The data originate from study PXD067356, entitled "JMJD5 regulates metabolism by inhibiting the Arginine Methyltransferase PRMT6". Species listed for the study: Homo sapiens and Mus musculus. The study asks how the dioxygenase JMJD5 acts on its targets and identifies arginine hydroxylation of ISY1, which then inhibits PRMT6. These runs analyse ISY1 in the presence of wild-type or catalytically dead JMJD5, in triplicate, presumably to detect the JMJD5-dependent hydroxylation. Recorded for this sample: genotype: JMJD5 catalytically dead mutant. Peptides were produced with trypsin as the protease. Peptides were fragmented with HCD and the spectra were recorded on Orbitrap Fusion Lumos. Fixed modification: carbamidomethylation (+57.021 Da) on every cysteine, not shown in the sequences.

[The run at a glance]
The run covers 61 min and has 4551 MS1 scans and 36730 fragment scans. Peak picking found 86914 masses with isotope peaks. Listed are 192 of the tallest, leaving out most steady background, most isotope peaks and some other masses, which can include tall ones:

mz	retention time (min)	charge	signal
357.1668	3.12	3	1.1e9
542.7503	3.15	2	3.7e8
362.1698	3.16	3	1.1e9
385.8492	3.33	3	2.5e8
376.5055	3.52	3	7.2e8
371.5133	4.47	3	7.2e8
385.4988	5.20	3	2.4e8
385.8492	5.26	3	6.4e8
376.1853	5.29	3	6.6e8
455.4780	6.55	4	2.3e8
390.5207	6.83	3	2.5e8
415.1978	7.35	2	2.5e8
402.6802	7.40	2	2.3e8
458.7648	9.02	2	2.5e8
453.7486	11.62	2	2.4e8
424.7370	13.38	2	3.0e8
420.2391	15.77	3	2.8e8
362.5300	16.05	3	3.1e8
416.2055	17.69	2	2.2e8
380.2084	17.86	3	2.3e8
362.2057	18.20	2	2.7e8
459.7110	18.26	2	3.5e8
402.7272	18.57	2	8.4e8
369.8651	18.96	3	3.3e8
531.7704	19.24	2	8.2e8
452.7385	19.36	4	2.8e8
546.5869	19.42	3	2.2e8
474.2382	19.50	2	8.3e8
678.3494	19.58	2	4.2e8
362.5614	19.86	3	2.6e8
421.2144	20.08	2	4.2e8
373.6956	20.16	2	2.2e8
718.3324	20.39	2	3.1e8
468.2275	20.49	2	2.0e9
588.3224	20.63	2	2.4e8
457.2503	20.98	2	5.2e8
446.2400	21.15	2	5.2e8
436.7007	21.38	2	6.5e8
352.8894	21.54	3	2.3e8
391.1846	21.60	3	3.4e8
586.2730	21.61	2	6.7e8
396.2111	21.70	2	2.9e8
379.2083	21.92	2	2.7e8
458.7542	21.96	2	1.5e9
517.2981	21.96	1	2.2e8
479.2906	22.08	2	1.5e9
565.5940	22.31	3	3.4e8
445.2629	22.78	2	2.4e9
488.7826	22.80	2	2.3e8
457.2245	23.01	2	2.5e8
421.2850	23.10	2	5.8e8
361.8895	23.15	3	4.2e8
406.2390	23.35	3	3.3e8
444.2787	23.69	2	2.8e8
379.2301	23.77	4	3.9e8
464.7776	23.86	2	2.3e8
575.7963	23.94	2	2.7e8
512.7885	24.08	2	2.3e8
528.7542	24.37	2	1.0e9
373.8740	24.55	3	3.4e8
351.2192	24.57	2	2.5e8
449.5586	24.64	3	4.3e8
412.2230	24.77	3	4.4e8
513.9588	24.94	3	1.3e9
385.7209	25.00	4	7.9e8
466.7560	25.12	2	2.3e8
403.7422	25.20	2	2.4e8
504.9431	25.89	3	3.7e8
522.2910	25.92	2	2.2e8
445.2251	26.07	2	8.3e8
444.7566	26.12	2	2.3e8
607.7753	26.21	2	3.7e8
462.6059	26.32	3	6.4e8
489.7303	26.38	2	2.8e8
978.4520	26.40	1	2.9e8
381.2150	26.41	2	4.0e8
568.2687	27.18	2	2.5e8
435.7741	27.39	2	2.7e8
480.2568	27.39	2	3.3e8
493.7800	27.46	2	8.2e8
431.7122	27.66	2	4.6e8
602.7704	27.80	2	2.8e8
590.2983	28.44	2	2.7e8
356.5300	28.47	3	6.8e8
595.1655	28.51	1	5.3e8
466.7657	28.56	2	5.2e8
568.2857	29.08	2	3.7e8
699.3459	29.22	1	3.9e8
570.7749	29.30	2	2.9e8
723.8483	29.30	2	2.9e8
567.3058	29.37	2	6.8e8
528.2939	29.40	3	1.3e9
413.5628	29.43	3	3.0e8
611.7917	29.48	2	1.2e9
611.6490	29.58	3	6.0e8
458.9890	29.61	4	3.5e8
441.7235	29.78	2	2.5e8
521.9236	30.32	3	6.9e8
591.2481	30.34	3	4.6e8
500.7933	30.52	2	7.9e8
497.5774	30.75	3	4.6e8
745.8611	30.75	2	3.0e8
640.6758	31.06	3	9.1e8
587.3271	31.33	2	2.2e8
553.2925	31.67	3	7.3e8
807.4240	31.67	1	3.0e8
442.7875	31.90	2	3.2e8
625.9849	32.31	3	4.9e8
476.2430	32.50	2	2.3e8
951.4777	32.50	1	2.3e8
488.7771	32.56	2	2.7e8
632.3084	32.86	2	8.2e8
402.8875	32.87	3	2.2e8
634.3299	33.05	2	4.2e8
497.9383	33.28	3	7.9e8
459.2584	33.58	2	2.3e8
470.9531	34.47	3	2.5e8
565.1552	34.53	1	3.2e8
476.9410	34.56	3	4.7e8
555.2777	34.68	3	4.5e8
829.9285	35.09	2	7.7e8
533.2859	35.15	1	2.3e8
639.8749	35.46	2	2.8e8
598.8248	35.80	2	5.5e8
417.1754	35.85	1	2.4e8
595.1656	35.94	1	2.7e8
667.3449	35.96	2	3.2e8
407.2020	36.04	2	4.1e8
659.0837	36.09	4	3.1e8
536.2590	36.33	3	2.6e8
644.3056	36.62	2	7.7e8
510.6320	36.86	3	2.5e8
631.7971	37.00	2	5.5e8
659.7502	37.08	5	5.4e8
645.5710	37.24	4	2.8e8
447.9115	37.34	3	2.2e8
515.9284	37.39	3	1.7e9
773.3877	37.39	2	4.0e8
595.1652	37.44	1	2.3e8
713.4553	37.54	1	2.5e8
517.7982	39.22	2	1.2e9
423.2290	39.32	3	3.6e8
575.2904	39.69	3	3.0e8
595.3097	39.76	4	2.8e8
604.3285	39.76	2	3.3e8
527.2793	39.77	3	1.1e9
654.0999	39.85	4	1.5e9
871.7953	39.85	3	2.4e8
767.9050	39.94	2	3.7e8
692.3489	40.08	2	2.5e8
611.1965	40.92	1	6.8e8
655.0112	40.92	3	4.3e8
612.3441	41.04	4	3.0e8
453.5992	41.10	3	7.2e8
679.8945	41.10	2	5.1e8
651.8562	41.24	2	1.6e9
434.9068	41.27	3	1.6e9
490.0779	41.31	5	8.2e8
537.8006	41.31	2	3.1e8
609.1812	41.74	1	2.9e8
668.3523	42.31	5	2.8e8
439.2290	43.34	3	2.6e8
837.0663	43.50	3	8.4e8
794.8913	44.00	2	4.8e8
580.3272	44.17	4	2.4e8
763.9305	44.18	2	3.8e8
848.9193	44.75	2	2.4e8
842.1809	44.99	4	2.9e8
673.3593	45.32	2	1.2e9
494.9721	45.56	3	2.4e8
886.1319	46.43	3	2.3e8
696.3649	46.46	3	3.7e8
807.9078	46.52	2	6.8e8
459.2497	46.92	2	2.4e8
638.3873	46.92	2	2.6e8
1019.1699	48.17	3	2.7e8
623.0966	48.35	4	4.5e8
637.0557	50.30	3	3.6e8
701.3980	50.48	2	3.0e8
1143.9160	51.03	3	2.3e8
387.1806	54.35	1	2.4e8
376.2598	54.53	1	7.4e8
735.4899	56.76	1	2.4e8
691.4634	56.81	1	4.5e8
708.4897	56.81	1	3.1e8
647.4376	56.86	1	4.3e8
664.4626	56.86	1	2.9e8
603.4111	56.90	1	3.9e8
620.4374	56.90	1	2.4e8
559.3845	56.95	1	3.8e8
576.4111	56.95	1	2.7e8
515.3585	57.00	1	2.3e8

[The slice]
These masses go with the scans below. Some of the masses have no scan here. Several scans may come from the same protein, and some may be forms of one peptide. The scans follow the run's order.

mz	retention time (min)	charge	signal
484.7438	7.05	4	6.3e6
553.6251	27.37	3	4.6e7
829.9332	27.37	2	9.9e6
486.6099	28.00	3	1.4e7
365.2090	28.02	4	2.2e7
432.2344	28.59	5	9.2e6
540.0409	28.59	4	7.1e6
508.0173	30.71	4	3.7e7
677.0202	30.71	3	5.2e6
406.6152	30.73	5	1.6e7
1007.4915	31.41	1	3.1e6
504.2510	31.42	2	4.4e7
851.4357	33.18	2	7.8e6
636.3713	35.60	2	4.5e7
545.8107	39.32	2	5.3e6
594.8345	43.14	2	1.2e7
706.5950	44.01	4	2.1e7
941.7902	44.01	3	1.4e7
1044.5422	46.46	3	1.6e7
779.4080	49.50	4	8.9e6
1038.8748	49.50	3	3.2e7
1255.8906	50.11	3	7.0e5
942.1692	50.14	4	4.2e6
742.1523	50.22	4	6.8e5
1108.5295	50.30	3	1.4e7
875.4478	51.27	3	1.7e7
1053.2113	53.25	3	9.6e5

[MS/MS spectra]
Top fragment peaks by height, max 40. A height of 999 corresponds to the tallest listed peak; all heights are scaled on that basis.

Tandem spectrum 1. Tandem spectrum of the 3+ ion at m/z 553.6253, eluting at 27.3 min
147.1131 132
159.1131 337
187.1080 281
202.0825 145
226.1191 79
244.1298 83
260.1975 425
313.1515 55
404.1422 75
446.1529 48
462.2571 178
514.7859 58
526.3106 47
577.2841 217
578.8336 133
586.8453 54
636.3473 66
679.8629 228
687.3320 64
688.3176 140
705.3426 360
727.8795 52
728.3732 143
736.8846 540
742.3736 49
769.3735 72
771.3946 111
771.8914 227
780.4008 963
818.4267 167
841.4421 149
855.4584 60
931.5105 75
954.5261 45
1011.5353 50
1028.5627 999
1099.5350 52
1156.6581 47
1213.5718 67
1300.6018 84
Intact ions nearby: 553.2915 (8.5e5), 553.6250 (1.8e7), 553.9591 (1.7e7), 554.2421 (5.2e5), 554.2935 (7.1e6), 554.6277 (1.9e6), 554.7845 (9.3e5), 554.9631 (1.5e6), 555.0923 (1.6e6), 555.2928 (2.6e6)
Rank 1: VSNSDKPLIQDSDLK - 0.99
From: Little elongation complex subunit 2 (ICE2, Q659A1)
Identified fragments: 147.11 is y1, 260.20 is y2, 462.26 is y4, 577.28 is y5, 705.34 is y6, 818.43 is y7, 931.51 is y8, 1028.56 is y9, 514.79 is y9 2+, 1156.66 is y10, 578.83 is y10 2+, 636.35 is y11 2+, 679.86 is y12 2+, 736.88 is y13 2+, 780.40 is y14 2+, 187.11 is b2, 841.44 is b8, 954.53 is b9, 687.33 is y6-H2O, 688.32 is y6-NH3, 1011.54 is y9-NH3, 727.88 is y13-H2O 2+, 728.37 is y13-NH3 2+, 771.39 is y14-H2O 2+, 771.89 is y14-NH3 2+, 159.11 is a2, 202.08 is int. SN, 244.13 is int. DK, 404.14 is int. SNSD, 446.15 is int. QDSD

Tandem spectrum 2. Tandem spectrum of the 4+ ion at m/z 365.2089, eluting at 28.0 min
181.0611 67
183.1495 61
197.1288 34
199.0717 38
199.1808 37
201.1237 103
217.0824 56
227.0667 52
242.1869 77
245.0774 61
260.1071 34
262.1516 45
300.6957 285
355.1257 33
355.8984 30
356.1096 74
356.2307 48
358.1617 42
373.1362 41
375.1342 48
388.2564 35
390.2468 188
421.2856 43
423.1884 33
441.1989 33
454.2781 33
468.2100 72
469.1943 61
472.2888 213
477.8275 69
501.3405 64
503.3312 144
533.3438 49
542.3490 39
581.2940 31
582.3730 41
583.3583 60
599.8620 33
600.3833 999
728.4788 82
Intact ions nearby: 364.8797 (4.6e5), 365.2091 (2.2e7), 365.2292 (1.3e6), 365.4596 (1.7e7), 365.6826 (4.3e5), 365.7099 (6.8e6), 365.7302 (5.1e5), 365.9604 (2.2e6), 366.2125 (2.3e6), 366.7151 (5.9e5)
Rank 1: MQDELLKPISRK - 0.99
From: Little elongation complex subunit 2 (ICE2, Q659A1)
Identified fragments: 390.25 is y3, 503.33 is y4, 600.38 is y5, 300.70 is y5 2+, 728.48 is y6, 421.29 is y7 2+, 477.83 is y8 2+, 542.35 is y9 2+, 599.86 is y10 2+, 260.11 is b2, 375.13 is b3, 582.37 is y5-H2O, 583.36 is y5-NH3, 356.23 is y6-NH3 2+, 533.34 is y9-H2O 2+, 201.12 is int. IS, 217.08 is int. DE-CO, 227.07 is int. DE-H2O, 242.19 is int. LK, 245.08 is int. DE, 355.13 is int. QDE-H2O, 358.16 is int. DEL, 373.14 is int. QDE, 454.28 is int. PISR

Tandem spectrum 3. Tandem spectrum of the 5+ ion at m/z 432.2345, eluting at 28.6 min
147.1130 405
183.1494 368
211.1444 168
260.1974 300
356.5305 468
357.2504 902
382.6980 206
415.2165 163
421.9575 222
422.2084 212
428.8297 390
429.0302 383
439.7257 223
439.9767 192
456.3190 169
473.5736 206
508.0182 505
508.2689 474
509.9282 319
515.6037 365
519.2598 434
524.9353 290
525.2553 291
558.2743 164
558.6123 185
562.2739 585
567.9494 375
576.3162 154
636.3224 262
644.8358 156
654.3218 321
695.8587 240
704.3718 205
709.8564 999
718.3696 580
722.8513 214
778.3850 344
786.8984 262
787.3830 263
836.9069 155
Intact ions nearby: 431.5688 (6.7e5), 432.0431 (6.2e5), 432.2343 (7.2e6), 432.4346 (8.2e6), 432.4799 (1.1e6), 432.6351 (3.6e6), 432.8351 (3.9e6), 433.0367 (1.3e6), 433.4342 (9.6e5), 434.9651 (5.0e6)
Rank 1: KMTMRERNQIFHEVPLK - 0.90
From: Little elongation complex subunit 2 (ICE2, Q659A1)
Identified fragments: 147.11 is y1, 260.20 is y2, 357.25 is y3, 456.32 is y4, 644.84 is b10 2+, 718.37 is b11 2+, 786.90 is b12 2+, 524.94 is b12 3+, 567.95 is b13 3+, 636.32 is b10-NH3 2+, 709.86 is b11-NH3 2+, 778.39 is b12-NH3 2+, 428.83 is precursor-NH3 5+, 183.15 is int. PL-CO, 211.14 is int. PL, 429.03 is precursor-NH3 5+ M+1

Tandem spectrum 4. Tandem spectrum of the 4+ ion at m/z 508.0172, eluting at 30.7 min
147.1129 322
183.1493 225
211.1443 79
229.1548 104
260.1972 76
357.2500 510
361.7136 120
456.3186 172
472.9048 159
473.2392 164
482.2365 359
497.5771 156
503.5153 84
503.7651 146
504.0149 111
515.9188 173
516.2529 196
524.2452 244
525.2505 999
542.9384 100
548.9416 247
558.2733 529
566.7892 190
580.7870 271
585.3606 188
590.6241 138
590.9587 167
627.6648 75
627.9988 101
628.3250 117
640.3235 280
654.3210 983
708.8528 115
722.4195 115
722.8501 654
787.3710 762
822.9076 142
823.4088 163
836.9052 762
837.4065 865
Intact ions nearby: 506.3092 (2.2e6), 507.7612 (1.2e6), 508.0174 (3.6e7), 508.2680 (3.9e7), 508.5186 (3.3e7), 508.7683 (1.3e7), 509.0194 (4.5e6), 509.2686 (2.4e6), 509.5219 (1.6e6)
Compared with scan 3, this peptide measures about 128.10 Da lighter. Recurring here: scan 3's y1, y2, y3 and y4. Shifted by that mass, divided by the ion's charge: scan 3's b10 2+ to 580.79 (b9 2+ here), b11 2+ to 654.32 (b10 2+ here), b12 2+ to 722.85 (b11 2+ here), b12 3+ to 482.24 (b11 3+ here), b13 3+ to 525.25 (b12 3+ here).
Rank 1: MTMRERNQIFHEVPLK - 0.99
From: Little elongation complex subunit 2 (ICE2, Q659A1)
Identified fragments: 147.11 is y1, 260.20 is y2, 357.25 is y3, 456.32 is y4, 585.36 is y5, 722.42 is y6, 361.71 is y6 2+, 524.25 is b8 2+, 580.79 is b9 2+, 654.32 is b10 2+, 722.85 is b11 2+, 482.24 is b11 3+, 787.37 is b12 2+, 525.25 is b12 3+, 836.91 is b13 2+, 558.27 is b13 3+, 590.62 is b14 3+, 628.33 is b15 3+, 503.52 is precursor-H2O 4+, 503.77 is precursor-NH3 4+, 183.15 is int. PL-CO, 211.14 is int. PL, 504.01 is precursor-NH3 4+ M+1, 590.96 is b14 3+ M+1, 837.41 is b13 2+ M+1

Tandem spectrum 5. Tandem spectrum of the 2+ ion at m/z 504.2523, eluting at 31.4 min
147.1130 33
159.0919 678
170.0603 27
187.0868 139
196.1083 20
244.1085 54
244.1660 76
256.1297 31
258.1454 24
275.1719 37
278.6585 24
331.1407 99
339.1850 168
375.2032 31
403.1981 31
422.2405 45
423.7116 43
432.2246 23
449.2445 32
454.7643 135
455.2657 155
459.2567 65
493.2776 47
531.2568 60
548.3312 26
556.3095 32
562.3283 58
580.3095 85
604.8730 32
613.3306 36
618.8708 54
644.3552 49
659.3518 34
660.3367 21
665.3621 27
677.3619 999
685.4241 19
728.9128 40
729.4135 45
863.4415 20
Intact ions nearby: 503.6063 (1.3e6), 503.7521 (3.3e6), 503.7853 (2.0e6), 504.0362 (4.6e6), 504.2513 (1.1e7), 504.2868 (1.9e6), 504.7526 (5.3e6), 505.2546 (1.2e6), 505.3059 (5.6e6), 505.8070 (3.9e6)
Rank 1: SGWPSAFQK - 0.99
From: Little elongation complex subunit 2 (ICE2, Q659A1)
Identified fragments: 147.11 is y1, 275.17 is y2, 422.24 is y3, 493.28 is y4, 580.31 is y5, 677.36 is y6, 339.19 is y6 2+, 863.44 is y7, 432.22 is y7 2+, 331.14 is b3, 258.15 is y2-NH3, 659.35 is y6-H2O, 660.34 is y6-NH3, 423.71 is y7-NH3 2+, 244.11 is int. GW, 256.13 is int. PSA, 403.20 is int. PSAF, 531.26 is int. PSAFQ, 159.09 is imm W

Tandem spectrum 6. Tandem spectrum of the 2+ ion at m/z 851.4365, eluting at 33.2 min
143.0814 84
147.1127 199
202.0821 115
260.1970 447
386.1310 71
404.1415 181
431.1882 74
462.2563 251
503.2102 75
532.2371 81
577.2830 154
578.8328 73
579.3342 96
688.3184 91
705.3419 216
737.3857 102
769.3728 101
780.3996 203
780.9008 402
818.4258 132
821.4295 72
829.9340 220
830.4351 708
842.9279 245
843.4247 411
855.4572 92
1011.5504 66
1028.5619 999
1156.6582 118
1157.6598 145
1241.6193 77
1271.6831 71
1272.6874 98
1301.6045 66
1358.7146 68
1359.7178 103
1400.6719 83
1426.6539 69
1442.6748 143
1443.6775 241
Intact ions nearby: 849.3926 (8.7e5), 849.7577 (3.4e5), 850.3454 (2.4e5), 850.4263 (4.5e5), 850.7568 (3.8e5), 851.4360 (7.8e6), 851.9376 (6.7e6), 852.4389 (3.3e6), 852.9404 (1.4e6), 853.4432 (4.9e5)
Against scan 1, the neutral mass is about 43.00 Da heavier. Recurring here: that scan's y4, y5, y6, y7, y9, y10, y10 2+ and y14 2+.
Rank 1: [Carbamyl]-VSNSDKPLIQDSDLK - 0.90
From: Little elongation complex subunit 2 (ICE2, Q659A1)
Identified fragments: 147.11 is y1, 260.20 is y2, 462.26 is y4, 577.28 is y5, 705.34 is y6, 818.43 is y7, 1028.56 is y9, 1156.66 is y10, 578.83 is y10 2+, 1271.68 is y11, 1358.71 is y12, 780.40 is y14 2+, 143.08 is b1, 431.19 is b4, 1442.67 is b13, 688.32 is y6-NH3, 769.37 is b14-H2O 2+, 842.93 is precursor-NH3 2+, 202.08 is int. SN, 404.14 is int. SNSD, 579.33 is y10 2+ M+1, 843.42 is precursor-NH3 2+ M+1, 1157.66 is y10 M+1, 1272.69 is y11 M+1, 1359.72 is y12 M+1, 1443.68 is b13 M+1

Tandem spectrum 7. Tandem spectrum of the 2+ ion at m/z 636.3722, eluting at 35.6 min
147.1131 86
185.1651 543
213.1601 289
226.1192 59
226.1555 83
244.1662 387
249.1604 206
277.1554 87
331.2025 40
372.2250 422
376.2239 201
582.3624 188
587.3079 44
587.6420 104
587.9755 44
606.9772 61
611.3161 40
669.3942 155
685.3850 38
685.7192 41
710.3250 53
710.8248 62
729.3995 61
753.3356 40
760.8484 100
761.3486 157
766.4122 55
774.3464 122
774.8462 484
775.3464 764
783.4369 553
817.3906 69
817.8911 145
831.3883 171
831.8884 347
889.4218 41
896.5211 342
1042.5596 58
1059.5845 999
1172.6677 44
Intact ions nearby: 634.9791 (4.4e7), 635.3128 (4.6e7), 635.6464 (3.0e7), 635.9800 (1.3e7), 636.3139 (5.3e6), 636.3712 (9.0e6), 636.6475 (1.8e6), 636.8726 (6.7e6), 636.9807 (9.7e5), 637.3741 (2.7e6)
Rank 1: VIYINSPLPQK - 0.98
From: Little elongation complex subunit 2 (ICE2, Q659A1)
Identified fragments: 147.11 is y1, 372.23 is y3, 582.36 is y5, 669.39 is y6, 783.44 is y7, 896.52 is y8, 1059.58 is y9, 1172.67 is y10, 213.16 is b2, 376.22 is b3, 766.41 is y7-NH3, 1042.56 is y9-NH3, 185.17 is a2, 226.12 is int. PQ, 249.16 is int. IY-CO, 277.16 is int. IY

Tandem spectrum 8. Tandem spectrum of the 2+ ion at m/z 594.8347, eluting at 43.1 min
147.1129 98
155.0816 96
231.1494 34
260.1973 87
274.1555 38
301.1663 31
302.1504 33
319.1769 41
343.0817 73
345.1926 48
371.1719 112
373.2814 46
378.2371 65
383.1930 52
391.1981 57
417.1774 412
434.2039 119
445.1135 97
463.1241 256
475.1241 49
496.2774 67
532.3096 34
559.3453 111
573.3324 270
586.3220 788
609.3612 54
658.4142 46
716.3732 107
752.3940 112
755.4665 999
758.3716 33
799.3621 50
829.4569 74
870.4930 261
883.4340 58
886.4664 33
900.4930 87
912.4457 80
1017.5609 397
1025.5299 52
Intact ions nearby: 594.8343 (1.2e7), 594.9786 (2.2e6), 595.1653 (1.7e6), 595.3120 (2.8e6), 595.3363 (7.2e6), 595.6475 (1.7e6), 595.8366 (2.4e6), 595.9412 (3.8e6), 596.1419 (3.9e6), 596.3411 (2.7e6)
Rank 1: [Carbamyl]-KFDPVGEILK - 0.90
From: Little elongation complex subunit 2 (ICE2, Q659A1)
Identified fragments: 147.11 is y1, 260.20 is y2, 373.28 is y3, 559.35 is y5, 658.41 is y6, 755.47 is y7, 378.24 is y7 2+, 870.49 is y8, 1017.56 is y9, 319.18 is b2, 434.20 is b3, 301.17 is b2-H2O, 302.15 is b2-NH3, 417.18 is b3-NH3, 799.36 is b7-NH3, 912.45 is b8-NH3, 1025.53 is b9-NH3, 586.32 is precursor-NH3 2+, 383.19 is int. PVGE, 496.28 is int. PVGEI, 609.36 is int. PVGEIL

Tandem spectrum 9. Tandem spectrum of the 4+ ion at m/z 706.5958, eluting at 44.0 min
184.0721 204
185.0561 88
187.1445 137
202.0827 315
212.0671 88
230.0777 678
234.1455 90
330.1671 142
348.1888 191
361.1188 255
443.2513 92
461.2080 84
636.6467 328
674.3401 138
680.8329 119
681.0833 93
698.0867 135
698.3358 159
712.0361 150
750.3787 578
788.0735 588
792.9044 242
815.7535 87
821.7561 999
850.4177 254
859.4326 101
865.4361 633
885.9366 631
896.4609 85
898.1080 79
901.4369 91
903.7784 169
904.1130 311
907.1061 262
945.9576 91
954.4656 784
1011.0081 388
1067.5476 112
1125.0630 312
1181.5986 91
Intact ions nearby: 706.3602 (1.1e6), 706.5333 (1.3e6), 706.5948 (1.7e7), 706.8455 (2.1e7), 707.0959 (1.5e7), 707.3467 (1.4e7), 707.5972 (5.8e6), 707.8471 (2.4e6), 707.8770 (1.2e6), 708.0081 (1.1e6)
Rank 1: NDMTIDILHADGERPNVLENLDNSK - 0.99
From: Little elongation complex subunit 2 (ICE2, Q659A1)
Identified fragments: 234.15 is y2, 348.19 is y3, 792.90 is y14 2+, 850.42 is y15 2+, 885.94 is y16 2+, 954.47 is y17 2+, 636.65 is y17 3+, 1011.01 is y18 2+, 674.34 is y18 3+, 1067.55 is y19 2+, 712.04 is y19 3+, 1125.06 is y20 2+, 750.38 is y20 3+, 1181.60 is y21 2+, 788.07 is y21 3+, 821.76 is y22 3+, 865.44 is y23 3+, 903.78 is y24 3+, 230.08 is b2, 361.12 is b3, 945.96 is y17-NH3 2+, 212.07 is b2-H2O, 202.08 is a2, 330.17 is int. TID, 443.25 is int. TIDI, 461.21 is int. DMTI, 904.11 is y24 3+ M+1

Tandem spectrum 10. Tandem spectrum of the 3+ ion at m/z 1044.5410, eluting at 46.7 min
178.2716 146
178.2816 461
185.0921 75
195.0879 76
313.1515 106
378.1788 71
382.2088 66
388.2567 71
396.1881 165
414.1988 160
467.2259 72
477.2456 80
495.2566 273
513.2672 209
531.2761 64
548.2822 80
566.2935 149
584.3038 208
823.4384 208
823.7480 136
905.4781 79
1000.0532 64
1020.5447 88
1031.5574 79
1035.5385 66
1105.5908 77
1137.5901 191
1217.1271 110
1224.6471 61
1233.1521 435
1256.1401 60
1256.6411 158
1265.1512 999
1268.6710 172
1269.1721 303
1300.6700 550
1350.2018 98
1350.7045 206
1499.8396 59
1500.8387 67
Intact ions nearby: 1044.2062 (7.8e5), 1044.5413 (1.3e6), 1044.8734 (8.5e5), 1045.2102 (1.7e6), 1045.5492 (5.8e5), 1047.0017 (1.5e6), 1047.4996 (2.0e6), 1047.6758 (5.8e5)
Rank 1: AGTTTVAPSAPDISANSRSLSQILM[Oxidation]EQLQK selected as M+1 - 0.60
From: Little elongation complex subunit 2 (ICE2, Q659A1), if the peptide is right
Identified fragments: 388.26 is y3, 905.48 is y7, 1031.56 is y18 2+, 1137.59 is y20 2+, 1265.15 is y23 2+, 1300.67 is y24 2+, 1350.20 is y25 2+, 531.28 is b6, 1105.59 is y20-CH4SO 2+, 1233.15 is y23-CH4SO 2+, 1256.14 is y23-H2O 2+, 1256.64 is y23-NH3 2+, 1268.67 is y24-CH4SO 2+, 313.15 is b4-H2O, 414.20 is b5-H2O, 513.27 is b6-H2O, 584.30 is b7-H2O, 185.09 is int. PS, 1269.17 is y24-CH4SO 2+ M+1, 1350.70 is y25 2+ M+1

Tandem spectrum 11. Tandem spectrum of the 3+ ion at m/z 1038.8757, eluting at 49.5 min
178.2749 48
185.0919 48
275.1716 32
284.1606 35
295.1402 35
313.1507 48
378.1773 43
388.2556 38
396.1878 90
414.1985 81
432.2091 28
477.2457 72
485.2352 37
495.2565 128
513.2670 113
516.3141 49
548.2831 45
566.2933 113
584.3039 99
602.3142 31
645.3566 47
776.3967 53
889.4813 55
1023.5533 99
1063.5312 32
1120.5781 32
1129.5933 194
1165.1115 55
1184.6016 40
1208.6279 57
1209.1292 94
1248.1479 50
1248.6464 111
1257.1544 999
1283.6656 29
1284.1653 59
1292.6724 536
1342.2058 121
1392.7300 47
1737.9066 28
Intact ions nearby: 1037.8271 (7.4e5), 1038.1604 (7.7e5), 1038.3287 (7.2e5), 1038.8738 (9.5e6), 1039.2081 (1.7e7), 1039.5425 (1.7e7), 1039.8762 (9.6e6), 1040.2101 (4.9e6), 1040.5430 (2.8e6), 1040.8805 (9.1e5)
Rank 1: AGTTTVAPSAPDISANSRSLSQILMEQLQK - 0.90
From: Little elongation complex subunit 2 (ICE2, Q659A1)
Identified fragments: 275.17 is y2, 388.26 is y3, 516.31 is y4, 645.36 is y5, 776.40 is y6, 889.48 is y7, 1023.55 is y18 2+, 1129.59 is y20 2+, 1165.11 is y21 2+, 1208.63 is y22 2+, 1257.15 is y23 2+, 1292.67 is y24 2+, 1342.21 is y25 2+, 1392.73 is y26 2+, 432.21 is b5, 602.31 is b7, 1120.58 is y20-H2O 2+, 1248.15 is y23-H2O 2+, 1248.65 is y23-NH3 2+, 1283.67 is y24-H2O 2+, 1284.17 is y24-NH3 2+, 313.15 is b4-H2O, 414.20 is b5-H2O, 513.27 is b6-H2O, 584.30 is b7-H2O, 185.09 is int. PS, 1209.13 is y22 2+ M+1

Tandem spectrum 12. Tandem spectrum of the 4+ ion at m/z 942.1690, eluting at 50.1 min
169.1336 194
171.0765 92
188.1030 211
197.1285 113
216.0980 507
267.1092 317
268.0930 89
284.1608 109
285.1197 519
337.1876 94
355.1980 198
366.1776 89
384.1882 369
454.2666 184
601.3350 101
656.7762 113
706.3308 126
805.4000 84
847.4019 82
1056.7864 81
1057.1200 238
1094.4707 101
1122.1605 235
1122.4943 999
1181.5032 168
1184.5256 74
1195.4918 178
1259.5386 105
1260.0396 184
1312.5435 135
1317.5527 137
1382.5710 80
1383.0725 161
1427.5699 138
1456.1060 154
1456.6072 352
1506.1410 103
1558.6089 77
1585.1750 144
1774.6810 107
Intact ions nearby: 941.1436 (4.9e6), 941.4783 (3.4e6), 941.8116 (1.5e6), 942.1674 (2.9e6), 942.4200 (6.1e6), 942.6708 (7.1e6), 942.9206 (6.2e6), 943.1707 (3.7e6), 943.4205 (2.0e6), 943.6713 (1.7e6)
Rank 1: NTSVPVSAVFMDKPEEFISEMDMSCEVNECRK - 0.90
From: Little elongation complex subunit 2 (ICE2, Q659A1)
Identified fragments: 706.33 is y5, 805.40 is y6, 1094.47 is y8, 1181.50 is y9, 1312.54 is y10, 656.78 is y10 2+, 1427.57 is y11, 1558.61 is y12, 1774.68 is y14, 1195.49 is y19 2+, 1259.54 is y20 2+, 1382.57 is y22 2+, 1456.11 is y23 2+, 1056.79 is y26 3+, 1122.16 is y28 3+, 216.10 is b2, 285.12 is b3-H2O, 384.19 is b4-H2O, 188.10 is a2, 169.13 is int. VP-CO, 197.13 is int. VP, 284.16 is int. SVP, 337.19 is int. KPE-H2O, 355.20 is int. KPE, 454.27 is int. PVSAV, 601.34 is int. PVSAVF, 1057.12 is y26 3+ M+1, 1260.04 is y20 2+ M+1, 1383.07 is y22 2+ M+1, 1456.61 is y23 2+ M+1

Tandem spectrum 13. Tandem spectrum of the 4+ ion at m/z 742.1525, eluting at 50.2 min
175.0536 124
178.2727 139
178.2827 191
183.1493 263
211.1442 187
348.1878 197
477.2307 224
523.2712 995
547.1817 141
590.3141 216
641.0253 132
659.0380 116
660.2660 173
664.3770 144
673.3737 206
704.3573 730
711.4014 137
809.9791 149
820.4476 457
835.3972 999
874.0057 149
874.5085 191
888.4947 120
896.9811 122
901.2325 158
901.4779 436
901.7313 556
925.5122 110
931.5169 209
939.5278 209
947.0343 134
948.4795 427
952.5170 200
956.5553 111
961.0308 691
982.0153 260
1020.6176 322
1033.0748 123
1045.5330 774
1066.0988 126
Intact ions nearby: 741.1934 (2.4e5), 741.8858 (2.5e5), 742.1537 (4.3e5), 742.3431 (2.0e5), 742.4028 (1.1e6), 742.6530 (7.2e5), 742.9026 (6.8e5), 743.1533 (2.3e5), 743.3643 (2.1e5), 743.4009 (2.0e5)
Rank 1: [Carbamyl]-MQDELLKPISRKVPELPLMNLENSK - 0.85
From: Little elongation complex subunit 2 (ICE2, Q659A1)
Identified fragments: 348.19 is y3, 477.23 is y4, 590.31 is y5, 704.36 is y6, 835.40 is y7, 948.48 is y8, 1045.53 is y9, 523.27 is y9 2+, 1033.07 is y18 2+, 888.49 is y23 3+, 175.05 is b1, 547.18 is b4, 660.27 is b5, 961.03 is b16 2+, 641.03 is b16 3+, 673.37 is b17 3+, 1066.10 is b18 2+, 952.52 is b16-NH3 2+, 183.15 is int. PI-CO, 211.14 is int. PI

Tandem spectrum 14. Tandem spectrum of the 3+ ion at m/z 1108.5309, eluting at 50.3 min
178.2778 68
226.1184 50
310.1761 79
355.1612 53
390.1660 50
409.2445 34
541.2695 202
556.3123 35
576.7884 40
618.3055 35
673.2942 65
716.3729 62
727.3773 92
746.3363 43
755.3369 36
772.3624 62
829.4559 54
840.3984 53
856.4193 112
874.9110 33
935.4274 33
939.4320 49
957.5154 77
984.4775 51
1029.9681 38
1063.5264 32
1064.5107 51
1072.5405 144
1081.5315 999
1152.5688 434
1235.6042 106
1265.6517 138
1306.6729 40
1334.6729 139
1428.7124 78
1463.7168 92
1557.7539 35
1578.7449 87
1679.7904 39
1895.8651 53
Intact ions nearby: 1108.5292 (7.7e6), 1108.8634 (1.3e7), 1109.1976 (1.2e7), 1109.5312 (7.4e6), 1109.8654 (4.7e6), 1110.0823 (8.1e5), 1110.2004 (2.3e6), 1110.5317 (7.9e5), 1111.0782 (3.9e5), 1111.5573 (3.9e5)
Rank 1: GRLPYELQDYVEDTSEYLAPQEGNFVYK - 0.75; else GRLPYELQDYVEDTSEYIAPQEGNFVYK - 0.25
These differ only by I and L, which have the same mass.
From: Little elongation complex subunit 2 (ICE2, Q659A1)
Identified fragments (top candidate): 310.18 is y2, 409.24 is y3, 556.31 is y4, 727.38 is y6, 856.42 is y7, 984.48 is y8, 1081.53 is y9, 541.27 is y9 2+, 1152.57 is y10, 576.79 is y10 2+, 1265.65 is y11, 1428.71 is y12, 1557.75 is y13, 716.37 is b6, 829.46 is b7, 957.52 is b8, 1072.54 is b9, 1235.60 is b10, 618.31 is b10 2+, 1334.67 is b11, 1463.72 is b12, 1578.74 is b13, 1679.79 is b14, 840.40 is b14 2+, 1895.87 is b16, 1029.97 is b17 2+, 1063.53 is y9-H2O, 1064.51 is y9-NH3, 874.91 is b15-H2O 2+, 939.43 is b16-H2O 2+, 1306.67 is a11, 226.12 is int. PQ, 355.16 is int. PQE, 390.17 is int. PYE, 673.29 is int. PQEGNF, 746.34 is int. PYELQD

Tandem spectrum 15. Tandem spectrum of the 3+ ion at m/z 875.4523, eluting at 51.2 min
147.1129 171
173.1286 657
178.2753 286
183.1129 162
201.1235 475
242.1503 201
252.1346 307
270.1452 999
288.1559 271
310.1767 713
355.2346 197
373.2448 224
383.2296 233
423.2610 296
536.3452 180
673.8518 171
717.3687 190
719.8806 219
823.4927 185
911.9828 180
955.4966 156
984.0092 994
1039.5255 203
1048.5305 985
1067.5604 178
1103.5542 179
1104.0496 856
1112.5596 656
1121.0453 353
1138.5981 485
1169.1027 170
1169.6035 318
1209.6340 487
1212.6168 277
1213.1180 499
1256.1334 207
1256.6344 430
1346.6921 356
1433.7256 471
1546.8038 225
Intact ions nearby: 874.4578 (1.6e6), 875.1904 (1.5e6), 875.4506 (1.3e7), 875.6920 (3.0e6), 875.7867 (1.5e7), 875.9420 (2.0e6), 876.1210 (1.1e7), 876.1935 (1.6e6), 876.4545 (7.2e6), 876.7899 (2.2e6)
Rank 1: LSSLQEGSYLLSHAAEDSSLLIYK - 0.99
From: Little elongation complex subunit 2 (ICE2, Q659A1)
Identified fragments: 147.11 is y1, 310.18 is y2, 423.26 is y3, 536.35 is y4, 823.49 is y7, 1067.56 is y9, 1138.60 is y10, 1209.63 is y11, 1346.69 is y12, 673.85 is y12 2+, 1433.73 is y13, 717.37 is y13 2+, 1546.80 is y14, 911.98 is y16 2+, 955.50 is y17 2+, 984.01 is y18 2+, 1048.53 is y19 2+, 1112.56 is y20 2+, 1169.10 is y21 2+, 1212.62 is y22 2+, 1256.13 is y23 2+, 201.12 is b2, 288.16 is b3, 1039.53 is y19-H2O 2+, 1103.55 is y20-H2O 2+, 1104.05 is y20-NH3 2+, 183.11 is b2-H2O, 270.15 is b3-H2O, 383.23 is b4-H2O, 173.13 is a2, 242.15 is int. LQ, 1169.60 is y21 2+ M+1, 1213.12 is y22 2+ M+1, 1256.63 is y23 2+ M+1

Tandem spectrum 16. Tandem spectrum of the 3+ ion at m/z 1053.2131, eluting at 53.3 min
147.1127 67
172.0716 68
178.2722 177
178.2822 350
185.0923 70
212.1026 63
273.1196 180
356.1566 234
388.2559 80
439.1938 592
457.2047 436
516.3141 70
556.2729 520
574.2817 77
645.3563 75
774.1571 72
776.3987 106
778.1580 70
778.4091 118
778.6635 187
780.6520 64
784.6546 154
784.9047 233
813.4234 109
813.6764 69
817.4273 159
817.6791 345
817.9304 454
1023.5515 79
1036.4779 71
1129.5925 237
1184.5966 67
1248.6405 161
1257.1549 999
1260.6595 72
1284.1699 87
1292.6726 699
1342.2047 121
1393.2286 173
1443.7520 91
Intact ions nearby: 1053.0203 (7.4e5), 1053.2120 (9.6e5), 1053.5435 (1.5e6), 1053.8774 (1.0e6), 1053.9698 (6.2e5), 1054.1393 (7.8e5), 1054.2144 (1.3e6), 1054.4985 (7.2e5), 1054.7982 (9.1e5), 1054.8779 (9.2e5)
Rank 1: [Carbamyl]-AGTTTVAPSAPDISANSRSLSQILMEQLQK - 0.40
From: Little elongation complex subunit 2 (ICE2, Q659A1), if the peptide is right
Identified fragments: 147.11 is y1, 388.26 is y3, 516.31 is y4, 645.36 is y5, 776.40 is y6, 1023.55 is y18 2+, 1129.59 is y20 2+, 1292.67 is y24 2+, 1342.20 is y25 2+, 172.07 is b2, 273.12 is b3, 574.28 is b6, 1284.17 is y24-NH3 2+, 356.16 is b4-H2O, 457.20 is b5-H2O, 556.27 is b6-H2O, 185.09 is int. PS

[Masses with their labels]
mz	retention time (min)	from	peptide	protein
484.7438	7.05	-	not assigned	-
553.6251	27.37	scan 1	VSNSDKPLIQDSDLK	ICE2
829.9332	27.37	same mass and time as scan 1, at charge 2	VSNSDKPLIQDSDLK	ICE2
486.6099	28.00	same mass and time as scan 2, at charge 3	MQDELLKPISRK	ICE2
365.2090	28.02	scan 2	MQDELLKPISRK	ICE2
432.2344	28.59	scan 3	KMTMRERNQIFHEVPLK	ICE2
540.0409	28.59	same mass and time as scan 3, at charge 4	KMTMRERNQIFHEVPLK	ICE2
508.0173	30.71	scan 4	MTMRERNQIFHEVPLK	ICE2
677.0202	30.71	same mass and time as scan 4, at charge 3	MTMRERNQIFHEVPLK	ICE2
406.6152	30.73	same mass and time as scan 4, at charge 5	MTMRERNQIFHEVPLK	ICE2
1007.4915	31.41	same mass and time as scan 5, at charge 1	SGWPSAFQK	ICE2
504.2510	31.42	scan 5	SGWPSAFQK	ICE2
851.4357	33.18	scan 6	[Carbamyl]-VSNSDKPLIQDSDLK	ICE2
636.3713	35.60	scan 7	VIYINSPLPQK	ICE2
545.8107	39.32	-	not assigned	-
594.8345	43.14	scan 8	[Carbamyl]-KFDPVGEILK	ICE2
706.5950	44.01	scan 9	NDMTIDILHADGERPNVLENLDNSK	ICE2
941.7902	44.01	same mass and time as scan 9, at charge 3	NDMTIDILHADGERPNVLENLDNSK	ICE2
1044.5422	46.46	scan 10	AGTTTVAPSAPDISANSRSLSQILM[Oxidation]EQLQK selected as M+1 (uncertain)	ICE2, if the peptide is right
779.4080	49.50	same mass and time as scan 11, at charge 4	AGTTTVAPSAPDISANSRSLSQILMEQLQK	ICE2
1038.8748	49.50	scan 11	AGTTTVAPSAPDISANSRSLSQILMEQLQK	ICE2
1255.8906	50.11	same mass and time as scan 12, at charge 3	NTSVPVSAVFMDKPEEFISEMDMSCEVNECRK	ICE2
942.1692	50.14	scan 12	NTSVPVSAVFMDKPEEFISEMDMSCEVNECRK	ICE2
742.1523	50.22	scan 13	[Carbamyl]-MQDELLKPISRKVPELPLMNLENSK	ICE2
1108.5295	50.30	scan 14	GRLPYELQDYVEDTSEYLAPQEGNFVYK (I or L uncertain)	ICE2
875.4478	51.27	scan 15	LSSLQEGSYLLSHAAEDSSLLIYK	ICE2
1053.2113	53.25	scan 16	[Carbamyl]-AGTTTVAPSAPDISANSRSLSQILMEQLQK (only a guess)	ICE2, if the peptide is right

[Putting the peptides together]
- Scans 1, 2, 3, 4, 5, 6, 7, 8, 9, 11, 12, 13, 14 and 15: 13 peptides of Little elongation complex subunit 2 (ICE2, Q659A1). These scans cover residues 321-348, 354-385, 437-466, 495-509, 528-552, 641-675, 695-703, 706-733 and 852-875 of its 982 residues. Scans 10 and 16 may belong here too.